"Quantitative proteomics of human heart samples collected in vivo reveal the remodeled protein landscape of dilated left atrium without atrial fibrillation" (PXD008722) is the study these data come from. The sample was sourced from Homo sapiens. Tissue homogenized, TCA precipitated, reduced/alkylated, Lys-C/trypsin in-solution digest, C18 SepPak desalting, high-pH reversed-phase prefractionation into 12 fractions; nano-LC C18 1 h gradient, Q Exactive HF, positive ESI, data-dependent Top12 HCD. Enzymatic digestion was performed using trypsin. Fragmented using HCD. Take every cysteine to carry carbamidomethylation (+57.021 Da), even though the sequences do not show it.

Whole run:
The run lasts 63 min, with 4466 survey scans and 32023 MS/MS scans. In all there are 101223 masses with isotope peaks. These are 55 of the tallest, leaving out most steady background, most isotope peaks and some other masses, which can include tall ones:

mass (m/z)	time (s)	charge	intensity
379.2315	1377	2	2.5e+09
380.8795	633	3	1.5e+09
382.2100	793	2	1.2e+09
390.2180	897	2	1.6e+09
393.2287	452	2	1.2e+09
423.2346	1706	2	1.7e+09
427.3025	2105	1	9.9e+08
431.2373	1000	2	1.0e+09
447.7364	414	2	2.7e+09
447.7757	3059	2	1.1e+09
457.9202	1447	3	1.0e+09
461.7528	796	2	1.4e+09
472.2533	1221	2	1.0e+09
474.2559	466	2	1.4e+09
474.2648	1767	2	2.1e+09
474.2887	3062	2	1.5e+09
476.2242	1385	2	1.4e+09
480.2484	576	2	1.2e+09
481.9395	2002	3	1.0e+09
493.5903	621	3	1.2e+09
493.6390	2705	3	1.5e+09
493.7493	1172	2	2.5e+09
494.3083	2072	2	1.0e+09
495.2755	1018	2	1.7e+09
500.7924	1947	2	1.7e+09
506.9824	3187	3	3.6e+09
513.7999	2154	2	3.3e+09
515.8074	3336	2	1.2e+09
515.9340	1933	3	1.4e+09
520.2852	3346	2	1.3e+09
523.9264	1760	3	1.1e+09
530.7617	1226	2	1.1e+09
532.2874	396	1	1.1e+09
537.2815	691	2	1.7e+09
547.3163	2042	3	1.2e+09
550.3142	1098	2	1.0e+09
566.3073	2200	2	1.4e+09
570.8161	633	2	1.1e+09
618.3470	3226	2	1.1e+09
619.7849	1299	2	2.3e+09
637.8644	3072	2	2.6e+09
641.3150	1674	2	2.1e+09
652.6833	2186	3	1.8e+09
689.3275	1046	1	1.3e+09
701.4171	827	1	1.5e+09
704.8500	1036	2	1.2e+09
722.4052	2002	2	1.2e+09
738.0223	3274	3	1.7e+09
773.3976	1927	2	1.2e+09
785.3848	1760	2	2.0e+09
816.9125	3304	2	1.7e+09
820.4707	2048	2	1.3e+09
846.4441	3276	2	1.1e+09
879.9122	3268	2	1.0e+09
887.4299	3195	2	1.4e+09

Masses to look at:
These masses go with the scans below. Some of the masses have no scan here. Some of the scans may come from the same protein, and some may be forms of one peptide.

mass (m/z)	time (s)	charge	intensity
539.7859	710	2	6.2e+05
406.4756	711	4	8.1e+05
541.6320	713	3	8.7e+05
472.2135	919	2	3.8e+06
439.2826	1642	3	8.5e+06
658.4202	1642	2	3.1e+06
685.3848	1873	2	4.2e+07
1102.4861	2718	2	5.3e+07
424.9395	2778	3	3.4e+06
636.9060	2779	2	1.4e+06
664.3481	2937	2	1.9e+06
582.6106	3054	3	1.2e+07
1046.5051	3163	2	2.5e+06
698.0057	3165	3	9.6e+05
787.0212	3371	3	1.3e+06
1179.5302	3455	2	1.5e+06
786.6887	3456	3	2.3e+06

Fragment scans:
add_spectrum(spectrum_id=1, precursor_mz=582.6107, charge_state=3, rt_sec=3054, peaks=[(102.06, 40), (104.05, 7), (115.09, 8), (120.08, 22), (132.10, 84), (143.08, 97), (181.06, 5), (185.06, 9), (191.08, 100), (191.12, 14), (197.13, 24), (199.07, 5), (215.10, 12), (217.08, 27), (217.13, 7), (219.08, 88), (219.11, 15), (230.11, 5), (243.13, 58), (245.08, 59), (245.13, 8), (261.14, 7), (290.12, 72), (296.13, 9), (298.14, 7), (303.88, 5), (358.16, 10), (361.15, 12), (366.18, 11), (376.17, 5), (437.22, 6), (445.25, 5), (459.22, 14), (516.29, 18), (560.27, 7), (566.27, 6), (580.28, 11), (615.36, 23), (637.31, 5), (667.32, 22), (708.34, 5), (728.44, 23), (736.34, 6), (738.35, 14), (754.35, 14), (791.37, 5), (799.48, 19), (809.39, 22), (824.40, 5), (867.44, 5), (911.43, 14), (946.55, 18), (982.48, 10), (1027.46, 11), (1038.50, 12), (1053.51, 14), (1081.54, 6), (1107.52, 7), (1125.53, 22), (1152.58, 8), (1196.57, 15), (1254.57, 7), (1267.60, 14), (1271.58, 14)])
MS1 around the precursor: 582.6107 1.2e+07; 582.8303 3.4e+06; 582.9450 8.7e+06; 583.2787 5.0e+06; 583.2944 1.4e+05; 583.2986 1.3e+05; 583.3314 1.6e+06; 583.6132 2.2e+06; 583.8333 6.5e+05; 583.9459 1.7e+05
Rank 1: SMAASGNLGHTPFVDEL (prob. 0.99)
Assignments: y1+ = 132.10; y2+ = 261.14; y3+ = 376.17; b2+ = 219.08; b3+ = 290.12; b4+ = 361.15; b11+ = 1027.46; b13+ = 1271.58; y2-H2O+ = 243.13; y3-H2O+ = 358.16; a2+ = 191.08; int(AA-CO) = 115.09; int(AA) = 143.08; int(VD) = 215.10; int(DE-CO) = 217.08; int(PF-CO) = 217.13; int(AAS) = 230.11; int(DE) = 245.08; int(PF) = 245.13; int(GHT) = 296.13; int(PFVD) = 459.22; immonium E = 102.06; immonium M = 104.05; immonium F = 120.08
Another precursor seems to contribute: AFFALVANGVR (2+), giving b2+ = 219.11; b3+ = 366.18; b4+ = 437.22; y4+ = 445.25; y5+ = 516.29; y6+ = 615.36; y7+ = 728.44; y8+ = 799.48; y9+ = 946.55

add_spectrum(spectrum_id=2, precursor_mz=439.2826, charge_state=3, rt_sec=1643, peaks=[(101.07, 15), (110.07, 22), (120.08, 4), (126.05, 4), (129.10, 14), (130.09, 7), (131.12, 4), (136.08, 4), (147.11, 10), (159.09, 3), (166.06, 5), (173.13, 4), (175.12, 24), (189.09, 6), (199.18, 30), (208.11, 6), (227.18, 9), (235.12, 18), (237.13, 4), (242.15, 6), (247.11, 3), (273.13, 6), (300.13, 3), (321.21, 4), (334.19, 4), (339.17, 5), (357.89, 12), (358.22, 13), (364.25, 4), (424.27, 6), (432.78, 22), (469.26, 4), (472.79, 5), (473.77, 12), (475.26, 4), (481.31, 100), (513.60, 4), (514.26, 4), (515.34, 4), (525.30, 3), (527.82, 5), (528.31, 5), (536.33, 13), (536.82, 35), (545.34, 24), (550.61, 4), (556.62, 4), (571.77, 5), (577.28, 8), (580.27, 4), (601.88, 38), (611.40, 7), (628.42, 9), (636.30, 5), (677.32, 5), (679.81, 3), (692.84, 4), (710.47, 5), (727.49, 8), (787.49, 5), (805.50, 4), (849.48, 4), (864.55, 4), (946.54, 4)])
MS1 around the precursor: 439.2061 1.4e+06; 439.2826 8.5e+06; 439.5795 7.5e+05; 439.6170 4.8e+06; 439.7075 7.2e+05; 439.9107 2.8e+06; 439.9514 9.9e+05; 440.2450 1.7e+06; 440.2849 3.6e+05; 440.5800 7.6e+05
Rank 1: ILQPHVIALRR (prob. 0.99)
Assignments: y1+ = 175.12; y4+ = 515.34; y5+ = 628.42; y6+ = 727.49; y6++ = 364.25; y7+ = 864.55; y7++ = 432.78; y8++ = 481.31; y8+++ = 321.21; y9++ = 545.34; y10++ = 601.88; b2+ = 227.18; y5-NH3+ = 611.40; y6-NH3+ = 710.47; y7-NH3++ = 424.27; y8-NH3++ = 472.79; y9-NH3++ = 536.82; a2+ = 199.18; int(PH) = 235.12; int(HV) = 237.13; int(LQ) = 242.15; int(PHV) = 334.19; immonium Q = 101.07; immonium H = 110.07

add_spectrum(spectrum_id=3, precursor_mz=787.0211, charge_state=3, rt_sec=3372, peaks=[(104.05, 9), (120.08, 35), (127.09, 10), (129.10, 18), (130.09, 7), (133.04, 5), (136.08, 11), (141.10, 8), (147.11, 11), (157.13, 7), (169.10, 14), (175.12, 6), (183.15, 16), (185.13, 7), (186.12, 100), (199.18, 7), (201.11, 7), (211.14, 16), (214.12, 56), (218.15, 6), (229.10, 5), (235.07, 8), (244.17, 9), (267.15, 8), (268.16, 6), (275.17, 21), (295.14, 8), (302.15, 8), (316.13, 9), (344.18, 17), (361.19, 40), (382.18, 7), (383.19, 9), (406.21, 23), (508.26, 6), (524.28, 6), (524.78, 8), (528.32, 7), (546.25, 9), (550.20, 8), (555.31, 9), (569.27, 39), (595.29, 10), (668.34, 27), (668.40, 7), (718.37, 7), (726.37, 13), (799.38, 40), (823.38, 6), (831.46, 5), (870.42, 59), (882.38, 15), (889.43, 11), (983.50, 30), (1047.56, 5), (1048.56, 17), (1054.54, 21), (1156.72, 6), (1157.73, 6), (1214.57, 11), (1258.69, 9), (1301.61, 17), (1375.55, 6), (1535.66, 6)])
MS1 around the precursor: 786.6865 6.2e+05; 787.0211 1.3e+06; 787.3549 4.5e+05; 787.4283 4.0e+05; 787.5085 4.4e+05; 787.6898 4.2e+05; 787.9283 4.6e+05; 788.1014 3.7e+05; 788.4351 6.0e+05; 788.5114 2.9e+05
Rank 1: NVFFSPMSM[Oxidation]SCALAMVYMGAK at M+1 (prob. 0.90); alternatively NVFFSPM[Oxidation]SMSCALAMVYMGAK at M+1 (prob. 0.05)
Assignments (top candidate): y1+ = 147.11; y2+ = 218.15; y3+ = 275.17; y4+ = 406.21; y5+ = 569.27; y6+ = 668.34; y7+ = 799.38; y8+ = 870.42; y9+ = 983.50; y10+ = 1054.54; y11+ = 1214.57; y12+ = 1301.61; y14+ = 1535.66; y16++ = 882.38; b2+ = 214.12; b3+ = 361.19; b4+ = 508.26; b5+ = 595.29; b7+ = 823.38; b12+ = 1375.55; y1-H2O+ = 129.10; y1-NH3+ = 130.09; a2+ = 186.12; int(AL-CO) = 157.13; int(AL) = 185.13; int(PM-CO) = 201.11; int(PM) = 229.10; int(SM[Oxidation]) = 235.07; int(FF-CO) = 267.15; int(FF) = 295.14; int(AMV) = 302.15; int(SPM) = 316.13; int(FFS) = 382.18; int(PMSM[Oxidation]S) = 550.20; immonium M = 104.05; immonium F = 120.08; immonium C(cam) = 133.04; immonium Y = 136.08

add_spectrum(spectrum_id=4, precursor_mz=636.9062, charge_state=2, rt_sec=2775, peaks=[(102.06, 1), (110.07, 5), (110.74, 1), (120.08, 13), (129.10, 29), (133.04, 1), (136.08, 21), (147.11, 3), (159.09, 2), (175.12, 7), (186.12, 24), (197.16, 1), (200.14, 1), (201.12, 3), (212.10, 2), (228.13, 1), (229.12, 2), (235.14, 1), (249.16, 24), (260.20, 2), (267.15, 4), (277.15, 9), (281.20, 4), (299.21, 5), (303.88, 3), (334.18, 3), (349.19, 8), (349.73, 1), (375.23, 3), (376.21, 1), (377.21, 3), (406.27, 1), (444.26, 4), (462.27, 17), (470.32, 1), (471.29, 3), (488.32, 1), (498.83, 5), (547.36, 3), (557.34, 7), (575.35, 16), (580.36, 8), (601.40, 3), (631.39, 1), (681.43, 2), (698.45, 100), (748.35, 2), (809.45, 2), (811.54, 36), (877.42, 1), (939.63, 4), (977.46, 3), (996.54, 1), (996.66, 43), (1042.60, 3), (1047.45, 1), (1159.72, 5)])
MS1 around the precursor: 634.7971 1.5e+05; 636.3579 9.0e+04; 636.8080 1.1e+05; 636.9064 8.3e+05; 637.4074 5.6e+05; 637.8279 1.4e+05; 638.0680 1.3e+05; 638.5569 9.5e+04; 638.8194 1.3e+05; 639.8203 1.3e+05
Rank 1: IYGKLPLISLR (prob. 0.99)
Assignments: y1+ = 175.12; y3+ = 375.23; y4+ = 488.32; y5+ = 601.40; y6+ = 698.45; y6++ = 349.73; y7+ = 811.54; y7++ = 406.27; y8+ = 939.63; y8++ = 470.32; y9+ = 996.66; y9++ = 498.83; y10+ = 1159.72; y10++ = 580.36; b2+ = 277.15; b3+ = 334.18; b4+ = 462.27; b5+ = 575.35; y4-NH3+ = 471.29; y6-NH3+ = 681.43; b4-H2O+ = 444.26; b5-H2O+ = 557.34; a2+ = 249.16; a5+ = 547.36; int(GK) = 186.12; int(IS) = 201.12; int(GKL) = 299.21; int(YGK) = 349.19; immonium Y = 136.08

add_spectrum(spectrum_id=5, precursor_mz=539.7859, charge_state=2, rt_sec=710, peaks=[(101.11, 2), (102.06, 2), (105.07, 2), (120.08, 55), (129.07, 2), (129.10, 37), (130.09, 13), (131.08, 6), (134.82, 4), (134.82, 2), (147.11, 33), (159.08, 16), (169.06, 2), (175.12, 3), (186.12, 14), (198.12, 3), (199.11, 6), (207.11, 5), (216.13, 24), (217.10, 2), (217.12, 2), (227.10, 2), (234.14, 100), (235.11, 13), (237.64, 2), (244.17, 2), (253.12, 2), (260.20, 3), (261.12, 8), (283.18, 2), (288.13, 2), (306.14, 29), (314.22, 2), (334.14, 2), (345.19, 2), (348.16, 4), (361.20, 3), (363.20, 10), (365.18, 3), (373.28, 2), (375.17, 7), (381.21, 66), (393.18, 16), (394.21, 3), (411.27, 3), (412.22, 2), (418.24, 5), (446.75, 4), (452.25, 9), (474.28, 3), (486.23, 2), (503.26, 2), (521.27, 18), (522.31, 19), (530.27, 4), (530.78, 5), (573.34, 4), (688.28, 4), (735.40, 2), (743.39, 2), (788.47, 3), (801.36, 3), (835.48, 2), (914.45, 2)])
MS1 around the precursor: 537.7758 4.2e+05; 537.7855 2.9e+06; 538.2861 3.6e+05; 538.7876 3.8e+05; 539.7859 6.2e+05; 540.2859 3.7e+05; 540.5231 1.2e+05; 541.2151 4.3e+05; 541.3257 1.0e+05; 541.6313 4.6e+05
Rank 1: EGGPNNHLLK (prob. 0.99)
Assignments: y1+ = 147.11; y2+ = 260.20; y3+ = 373.28; y7+ = 835.48; y7++ = 418.24; y8++ = 446.75; y1-H2O+ = 129.10; y1-NH3+ = 130.09; b2-H2O+ = 169.06; b7-H2O+ = 688.28; b8-H2O+ = 801.36; b9-H2O+ = 914.45; a1+ = 102.06; a2+ = 159.08; p-H2O++ = 530.78; immonium K = 101.11

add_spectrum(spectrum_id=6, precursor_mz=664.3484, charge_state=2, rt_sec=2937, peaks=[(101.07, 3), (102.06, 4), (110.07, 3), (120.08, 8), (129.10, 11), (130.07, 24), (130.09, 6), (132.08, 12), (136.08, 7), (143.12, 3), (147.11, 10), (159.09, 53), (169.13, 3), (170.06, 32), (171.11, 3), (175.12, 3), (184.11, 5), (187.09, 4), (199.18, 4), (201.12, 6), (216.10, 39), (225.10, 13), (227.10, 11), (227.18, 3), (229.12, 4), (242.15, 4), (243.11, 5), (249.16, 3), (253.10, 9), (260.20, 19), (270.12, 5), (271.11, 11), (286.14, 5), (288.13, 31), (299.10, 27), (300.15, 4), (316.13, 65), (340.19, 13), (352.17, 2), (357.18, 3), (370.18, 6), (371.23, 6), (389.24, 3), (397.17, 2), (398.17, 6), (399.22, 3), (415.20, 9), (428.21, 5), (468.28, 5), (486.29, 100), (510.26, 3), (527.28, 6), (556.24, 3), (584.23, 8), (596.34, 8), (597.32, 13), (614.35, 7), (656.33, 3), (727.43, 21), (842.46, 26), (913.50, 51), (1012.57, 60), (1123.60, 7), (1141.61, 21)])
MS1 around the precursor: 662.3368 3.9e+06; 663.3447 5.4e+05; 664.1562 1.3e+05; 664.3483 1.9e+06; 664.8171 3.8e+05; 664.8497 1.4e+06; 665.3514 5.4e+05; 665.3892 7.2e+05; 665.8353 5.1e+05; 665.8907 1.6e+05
Rank 1: WEVADLQPQ[Deamidated]LK (prob. 0.99)
Assignments: y1+ = 147.11; y2+ = 260.20; y3+ = 389.24; y4+ = 486.29; y5+ = 614.35; y6+ = 727.43; y7+ = 842.46; y8+ = 913.50; y9+ = 1012.57; y10+ = 1141.61; b2+ = 316.13; b3+ = 415.20; y1-H2O+ = 129.10; y1-NH3+ = 130.09; y3-H2O+ = 371.23; y4-H2O+ = 468.28; y5-NH3+ = 597.32; y10-H2O+ = 1123.60; a2+ = 288.13; int(VA-CO) = 143.12; int(VA) = 171.11; int(EV-CO) = 201.12; int(PQ[Deamidated]) = 227.10; int(EV) = 229.12; int(LQ) = 242.15; int(VAD) = 286.14; int(EVA) = 300.15; int(PQ[Deamidated]L) = 340.19; int(DLQ) = 357.18; int(VADL) = 399.22; int(ADLQ) = 428.21; immonium Q = 101.07; immonium E = 102.06; immonium W = 159.09

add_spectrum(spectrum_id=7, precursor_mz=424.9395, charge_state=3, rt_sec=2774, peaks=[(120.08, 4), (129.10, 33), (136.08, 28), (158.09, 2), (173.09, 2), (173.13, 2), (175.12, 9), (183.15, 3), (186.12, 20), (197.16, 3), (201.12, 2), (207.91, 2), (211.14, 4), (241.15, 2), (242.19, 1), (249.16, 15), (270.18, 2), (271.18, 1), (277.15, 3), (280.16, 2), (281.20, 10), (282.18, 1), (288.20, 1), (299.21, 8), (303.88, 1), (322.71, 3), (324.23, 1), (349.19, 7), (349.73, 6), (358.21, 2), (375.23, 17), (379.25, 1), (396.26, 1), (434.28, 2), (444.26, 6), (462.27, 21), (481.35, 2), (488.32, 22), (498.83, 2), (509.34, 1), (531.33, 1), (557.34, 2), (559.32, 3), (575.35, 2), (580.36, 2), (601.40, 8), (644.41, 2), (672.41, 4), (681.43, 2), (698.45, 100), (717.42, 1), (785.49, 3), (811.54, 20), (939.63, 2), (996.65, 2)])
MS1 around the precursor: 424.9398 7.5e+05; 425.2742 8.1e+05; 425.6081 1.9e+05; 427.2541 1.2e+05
Same neutral mass as scan 4, at another charge and at about the same time. Shared peaks include scan 4's y5+, y6+, y6++, y7+, y8+, y9+, y9++ and y10++.
Rank 1: IYGKLPLISLR (prob. 0.99)
Assignments: y1+ = 175.12; y2+ = 288.20; y3+ = 375.23; y4+ = 488.32; y5+ = 601.40; y6+ = 698.45; y6++ = 349.73; y7+ = 811.54; y8+ = 939.63; y9+ = 996.65; y9++ = 498.83; y10++ = 580.36; b2+ = 277.15; b4+ = 462.27; b5+ = 575.35; b6+ = 672.41; b7+ = 785.49; y1-NH3+ = 158.09; y2-NH3+ = 271.18; y3-NH3+ = 358.21; y6-NH3+ = 681.43; b4-H2O+ = 444.26; b5-H2O+ = 557.34; a2+ = 249.16; a4+ = 434.28; a6+ = 644.41; int(IS-CO) = 173.13; int(LP-CO) = 183.15; int(GK) = 186.12; int(IS) = 201.12; int(LP) = 211.14; int(KL) = 242.19; int(GKL) = 299.21; int(LPL) = 324.23; int(YGK) = 349.19; int(GKLP) = 396.26; immonium Y = 136.08

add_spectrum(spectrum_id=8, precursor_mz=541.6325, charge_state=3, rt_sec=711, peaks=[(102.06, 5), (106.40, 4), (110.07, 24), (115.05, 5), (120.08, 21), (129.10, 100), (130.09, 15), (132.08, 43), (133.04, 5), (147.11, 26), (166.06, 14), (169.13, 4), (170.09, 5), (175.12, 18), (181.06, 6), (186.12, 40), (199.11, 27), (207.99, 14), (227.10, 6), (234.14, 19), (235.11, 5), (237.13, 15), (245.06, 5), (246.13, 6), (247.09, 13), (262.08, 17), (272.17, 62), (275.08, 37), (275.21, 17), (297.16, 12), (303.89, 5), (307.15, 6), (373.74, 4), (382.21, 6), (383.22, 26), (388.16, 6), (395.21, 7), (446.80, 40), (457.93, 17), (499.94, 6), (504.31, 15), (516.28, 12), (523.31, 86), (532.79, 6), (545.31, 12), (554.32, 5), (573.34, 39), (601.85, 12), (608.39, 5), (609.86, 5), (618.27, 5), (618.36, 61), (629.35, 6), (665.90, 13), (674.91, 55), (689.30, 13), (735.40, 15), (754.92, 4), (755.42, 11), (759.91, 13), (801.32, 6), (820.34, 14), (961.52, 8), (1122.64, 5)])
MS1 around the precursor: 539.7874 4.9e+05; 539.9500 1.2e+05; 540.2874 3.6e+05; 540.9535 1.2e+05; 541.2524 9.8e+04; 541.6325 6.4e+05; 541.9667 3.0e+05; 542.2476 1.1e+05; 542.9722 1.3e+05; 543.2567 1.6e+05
Rank 1: NCILDDKRPHVKK (prob. 0.99)
Assignments: y1+ = 147.11; y2+ = 275.21; y5+ = 608.39; y7++ = 446.80; y8++ = 504.31; y9+ = 1122.64; y10++ = 618.36; y11++ = 674.91; y12++ = 754.92; b2+ = 275.08; b3+ = 388.16; y1-H2O+ = 129.10; y1-NH3+ = 130.09; y11-H2O++ = 665.90; a2+ = 247.09; immonium H = 110.07; immonium C(cam) = 133.04

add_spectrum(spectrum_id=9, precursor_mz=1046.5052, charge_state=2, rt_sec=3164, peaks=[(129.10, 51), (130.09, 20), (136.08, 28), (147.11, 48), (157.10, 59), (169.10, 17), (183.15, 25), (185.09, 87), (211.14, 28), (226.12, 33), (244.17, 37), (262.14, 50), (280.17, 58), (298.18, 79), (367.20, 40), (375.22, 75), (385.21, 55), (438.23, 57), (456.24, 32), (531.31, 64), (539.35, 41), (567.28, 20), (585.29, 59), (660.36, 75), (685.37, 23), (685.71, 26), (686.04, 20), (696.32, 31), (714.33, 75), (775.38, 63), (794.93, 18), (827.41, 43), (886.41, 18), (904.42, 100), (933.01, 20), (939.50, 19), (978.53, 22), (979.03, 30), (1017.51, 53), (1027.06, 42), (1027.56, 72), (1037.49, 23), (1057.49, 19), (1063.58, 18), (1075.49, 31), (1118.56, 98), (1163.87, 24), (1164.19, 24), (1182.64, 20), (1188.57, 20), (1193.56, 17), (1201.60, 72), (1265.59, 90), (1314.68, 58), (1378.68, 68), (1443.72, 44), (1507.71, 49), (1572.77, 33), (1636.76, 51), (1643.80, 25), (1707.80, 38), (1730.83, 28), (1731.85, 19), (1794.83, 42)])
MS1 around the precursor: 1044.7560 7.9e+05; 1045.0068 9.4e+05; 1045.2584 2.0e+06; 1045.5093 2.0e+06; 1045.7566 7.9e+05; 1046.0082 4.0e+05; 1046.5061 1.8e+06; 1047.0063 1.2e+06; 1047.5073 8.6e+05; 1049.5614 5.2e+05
Rank 1: SPLSAEELM[Oxidation]TIEDEGVLDK (prob. 0.99)
Assignments: y1+ = 147.11; y2+ = 262.14; y3+ = 375.22; y5+ = 531.31; y6+ = 660.36; y7+ = 775.38; y8+ = 904.42; y9+ = 1017.51; y10+ = 1118.56; y11+ = 1265.59; y12+ = 1378.68; y13+ = 1507.71; y14+ = 1636.76; y15+ = 1707.80; y16+ = 1794.83; b2+ = 185.09; b3+ = 298.18; b4+ = 385.21; b5+ = 456.24; b6+ = 585.29; b7+ = 714.33; b8+ = 827.41; b10+ = 1075.49; b11+ = 1188.57; y1-H2O+ = 129.10; y1-NH3+ = 130.09; y8-H2O+ = 886.41; y11-CH4SO+ = 1201.60; y12-CH4SO+ = 1314.68; y13-CH4SO+ = 1443.72; y14-CH4SO+ = 1572.77; y15-CH4SO+ = 1643.80; y16-CH4SO+ = 1730.83; b3-H2O+ = 280.17; b4-H2O+ = 367.20; b5-H2O+ = 438.23; b6-H2O+ = 567.28; b7-H2O+ = 696.32; b10-H2O+ = 1057.49; a2+ = 157.10; p-H2O++ = 1037.49; int(PL-CO) = 183.15; int(PL) = 211.14

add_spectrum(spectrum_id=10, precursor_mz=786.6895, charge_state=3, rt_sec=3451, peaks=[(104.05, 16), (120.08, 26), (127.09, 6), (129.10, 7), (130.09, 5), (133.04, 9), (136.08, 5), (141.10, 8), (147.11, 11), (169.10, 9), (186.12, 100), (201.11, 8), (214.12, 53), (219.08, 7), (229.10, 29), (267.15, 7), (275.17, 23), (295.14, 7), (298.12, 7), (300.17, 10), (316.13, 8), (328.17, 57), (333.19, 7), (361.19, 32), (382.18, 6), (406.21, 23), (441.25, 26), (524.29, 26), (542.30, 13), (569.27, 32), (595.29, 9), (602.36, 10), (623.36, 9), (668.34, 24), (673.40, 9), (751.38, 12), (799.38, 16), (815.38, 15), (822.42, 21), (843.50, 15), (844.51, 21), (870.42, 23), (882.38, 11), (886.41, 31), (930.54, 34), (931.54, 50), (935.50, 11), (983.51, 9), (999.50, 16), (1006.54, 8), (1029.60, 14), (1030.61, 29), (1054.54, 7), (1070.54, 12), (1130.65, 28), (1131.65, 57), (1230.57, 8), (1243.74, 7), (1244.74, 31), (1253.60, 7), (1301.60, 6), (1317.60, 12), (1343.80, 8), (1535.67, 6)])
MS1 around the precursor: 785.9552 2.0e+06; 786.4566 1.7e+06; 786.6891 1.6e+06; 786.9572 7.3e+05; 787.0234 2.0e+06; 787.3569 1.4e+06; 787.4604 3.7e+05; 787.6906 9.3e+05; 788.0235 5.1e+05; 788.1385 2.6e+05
Rank 1: NVFFSPMSMSCALAM[Oxidation]VYMGAK (prob. 0.95)
Assignments: y1+ = 147.11; y3+ = 275.17; y4+ = 406.21; y5+ = 569.27; y6+ = 668.34; y7+ = 815.38; y8+ = 886.41; y9+ = 999.50; y10+ = 1070.54; y11+ = 1230.57; y12+ = 1317.60; y14+ = 1535.67; y16++ = 882.38; b2+ = 214.12; b3+ = 361.19; b5+ = 595.29; y1-H2O+ = 129.10; y1-NH3+ = 130.09; y7-CH4SO+ = 751.38; y8-CH4SO+ = 822.42; y9-CH4SO+ = 935.50; y10-CH4SO+ = 1006.54; y12-CH4SO+ = 1253.60; a2+ = 186.12; a3+ = 333.19; int(PM-CO) = 201.11; int(MS) = 219.08; int(PM) = 229.10; int(FF-CO) = 267.15; int(FF) = 295.14; int(SPM-H2O) = 298.12; int(SPM) = 316.13; int(FFS) = 382.18; immonium M = 104.05; immonium F = 120.08; immonium C(cam) = 133.04; immonium Y = 136.08

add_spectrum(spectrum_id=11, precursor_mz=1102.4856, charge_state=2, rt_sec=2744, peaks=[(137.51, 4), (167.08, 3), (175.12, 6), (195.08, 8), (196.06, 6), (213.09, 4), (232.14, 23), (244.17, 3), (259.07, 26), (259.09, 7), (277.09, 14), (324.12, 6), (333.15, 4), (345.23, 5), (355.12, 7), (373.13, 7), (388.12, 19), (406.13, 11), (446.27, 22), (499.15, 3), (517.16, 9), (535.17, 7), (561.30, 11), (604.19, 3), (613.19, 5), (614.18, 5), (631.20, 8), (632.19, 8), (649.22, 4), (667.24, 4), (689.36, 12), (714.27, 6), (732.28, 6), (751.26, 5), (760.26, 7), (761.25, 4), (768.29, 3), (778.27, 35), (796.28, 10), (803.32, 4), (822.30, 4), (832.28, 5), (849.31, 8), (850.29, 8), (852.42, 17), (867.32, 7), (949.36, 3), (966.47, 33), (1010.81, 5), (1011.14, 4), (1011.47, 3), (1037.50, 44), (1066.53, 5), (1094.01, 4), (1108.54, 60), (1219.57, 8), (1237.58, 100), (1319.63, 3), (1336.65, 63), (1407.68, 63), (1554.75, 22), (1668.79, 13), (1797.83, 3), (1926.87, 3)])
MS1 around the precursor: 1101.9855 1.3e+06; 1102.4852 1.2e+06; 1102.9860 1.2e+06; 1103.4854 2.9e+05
Rank 1: none found

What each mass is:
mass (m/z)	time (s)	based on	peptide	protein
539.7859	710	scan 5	EGGPNNHLLK	CPE
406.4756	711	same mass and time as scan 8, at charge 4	NCILDDKRPHVKK	VPS13A
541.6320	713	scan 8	NCILDDKRPHVKK	VPS13A
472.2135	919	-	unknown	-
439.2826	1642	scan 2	ILQPHVIALRR	VPS13A
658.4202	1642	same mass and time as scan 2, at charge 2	ILQPHVIALRR	VPS13A
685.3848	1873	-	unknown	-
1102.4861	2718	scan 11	unknown	-
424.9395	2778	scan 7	IYGKLPLISLR	VPS13A
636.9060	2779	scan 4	IYGKLPLISLR	VPS13A
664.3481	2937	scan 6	WEVADLQPQ[Deamidated]LK	UQCRC2
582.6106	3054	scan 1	SMAASGNLGHTPFVDEL	UQCRC2
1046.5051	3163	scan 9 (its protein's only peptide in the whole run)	SPLSAEELM[Oxidation]TIEDEGVLDK	SMTN (rests on one peptide)
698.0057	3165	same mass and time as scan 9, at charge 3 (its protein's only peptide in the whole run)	SPLSAEELM[Oxidation]TIEDEGVLDK	SMTN (rests on one peptide)
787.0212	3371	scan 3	NVFFSPMSM[Oxidation]SCALAMVYMGAK at M+1 (site uncertain)	SERPINB6
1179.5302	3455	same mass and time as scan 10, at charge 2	NVFFSPMSMSCALAM[Oxidation]VYMGAK	SERPINB6
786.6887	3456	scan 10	NVFFSPMSMSCALAM[Oxidation]VYMGAK	SERPINB6

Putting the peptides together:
- Scans 1 and 6: 2 peptides of Cytochrome b-c1 complex subunit 2, mitochondrial (UQCRC2, P22695). These scans cover residues 149-159 and 437-453 of its 453 residues.
- Scans 2, 4, 7 and 8: 3 peptides of Intermembrane lipid transfer protein VPS13A (VPS13A, Q96RL7). These scans cover residues 766-776, 1455-1467 and 2614-2624 of its 3174 residues.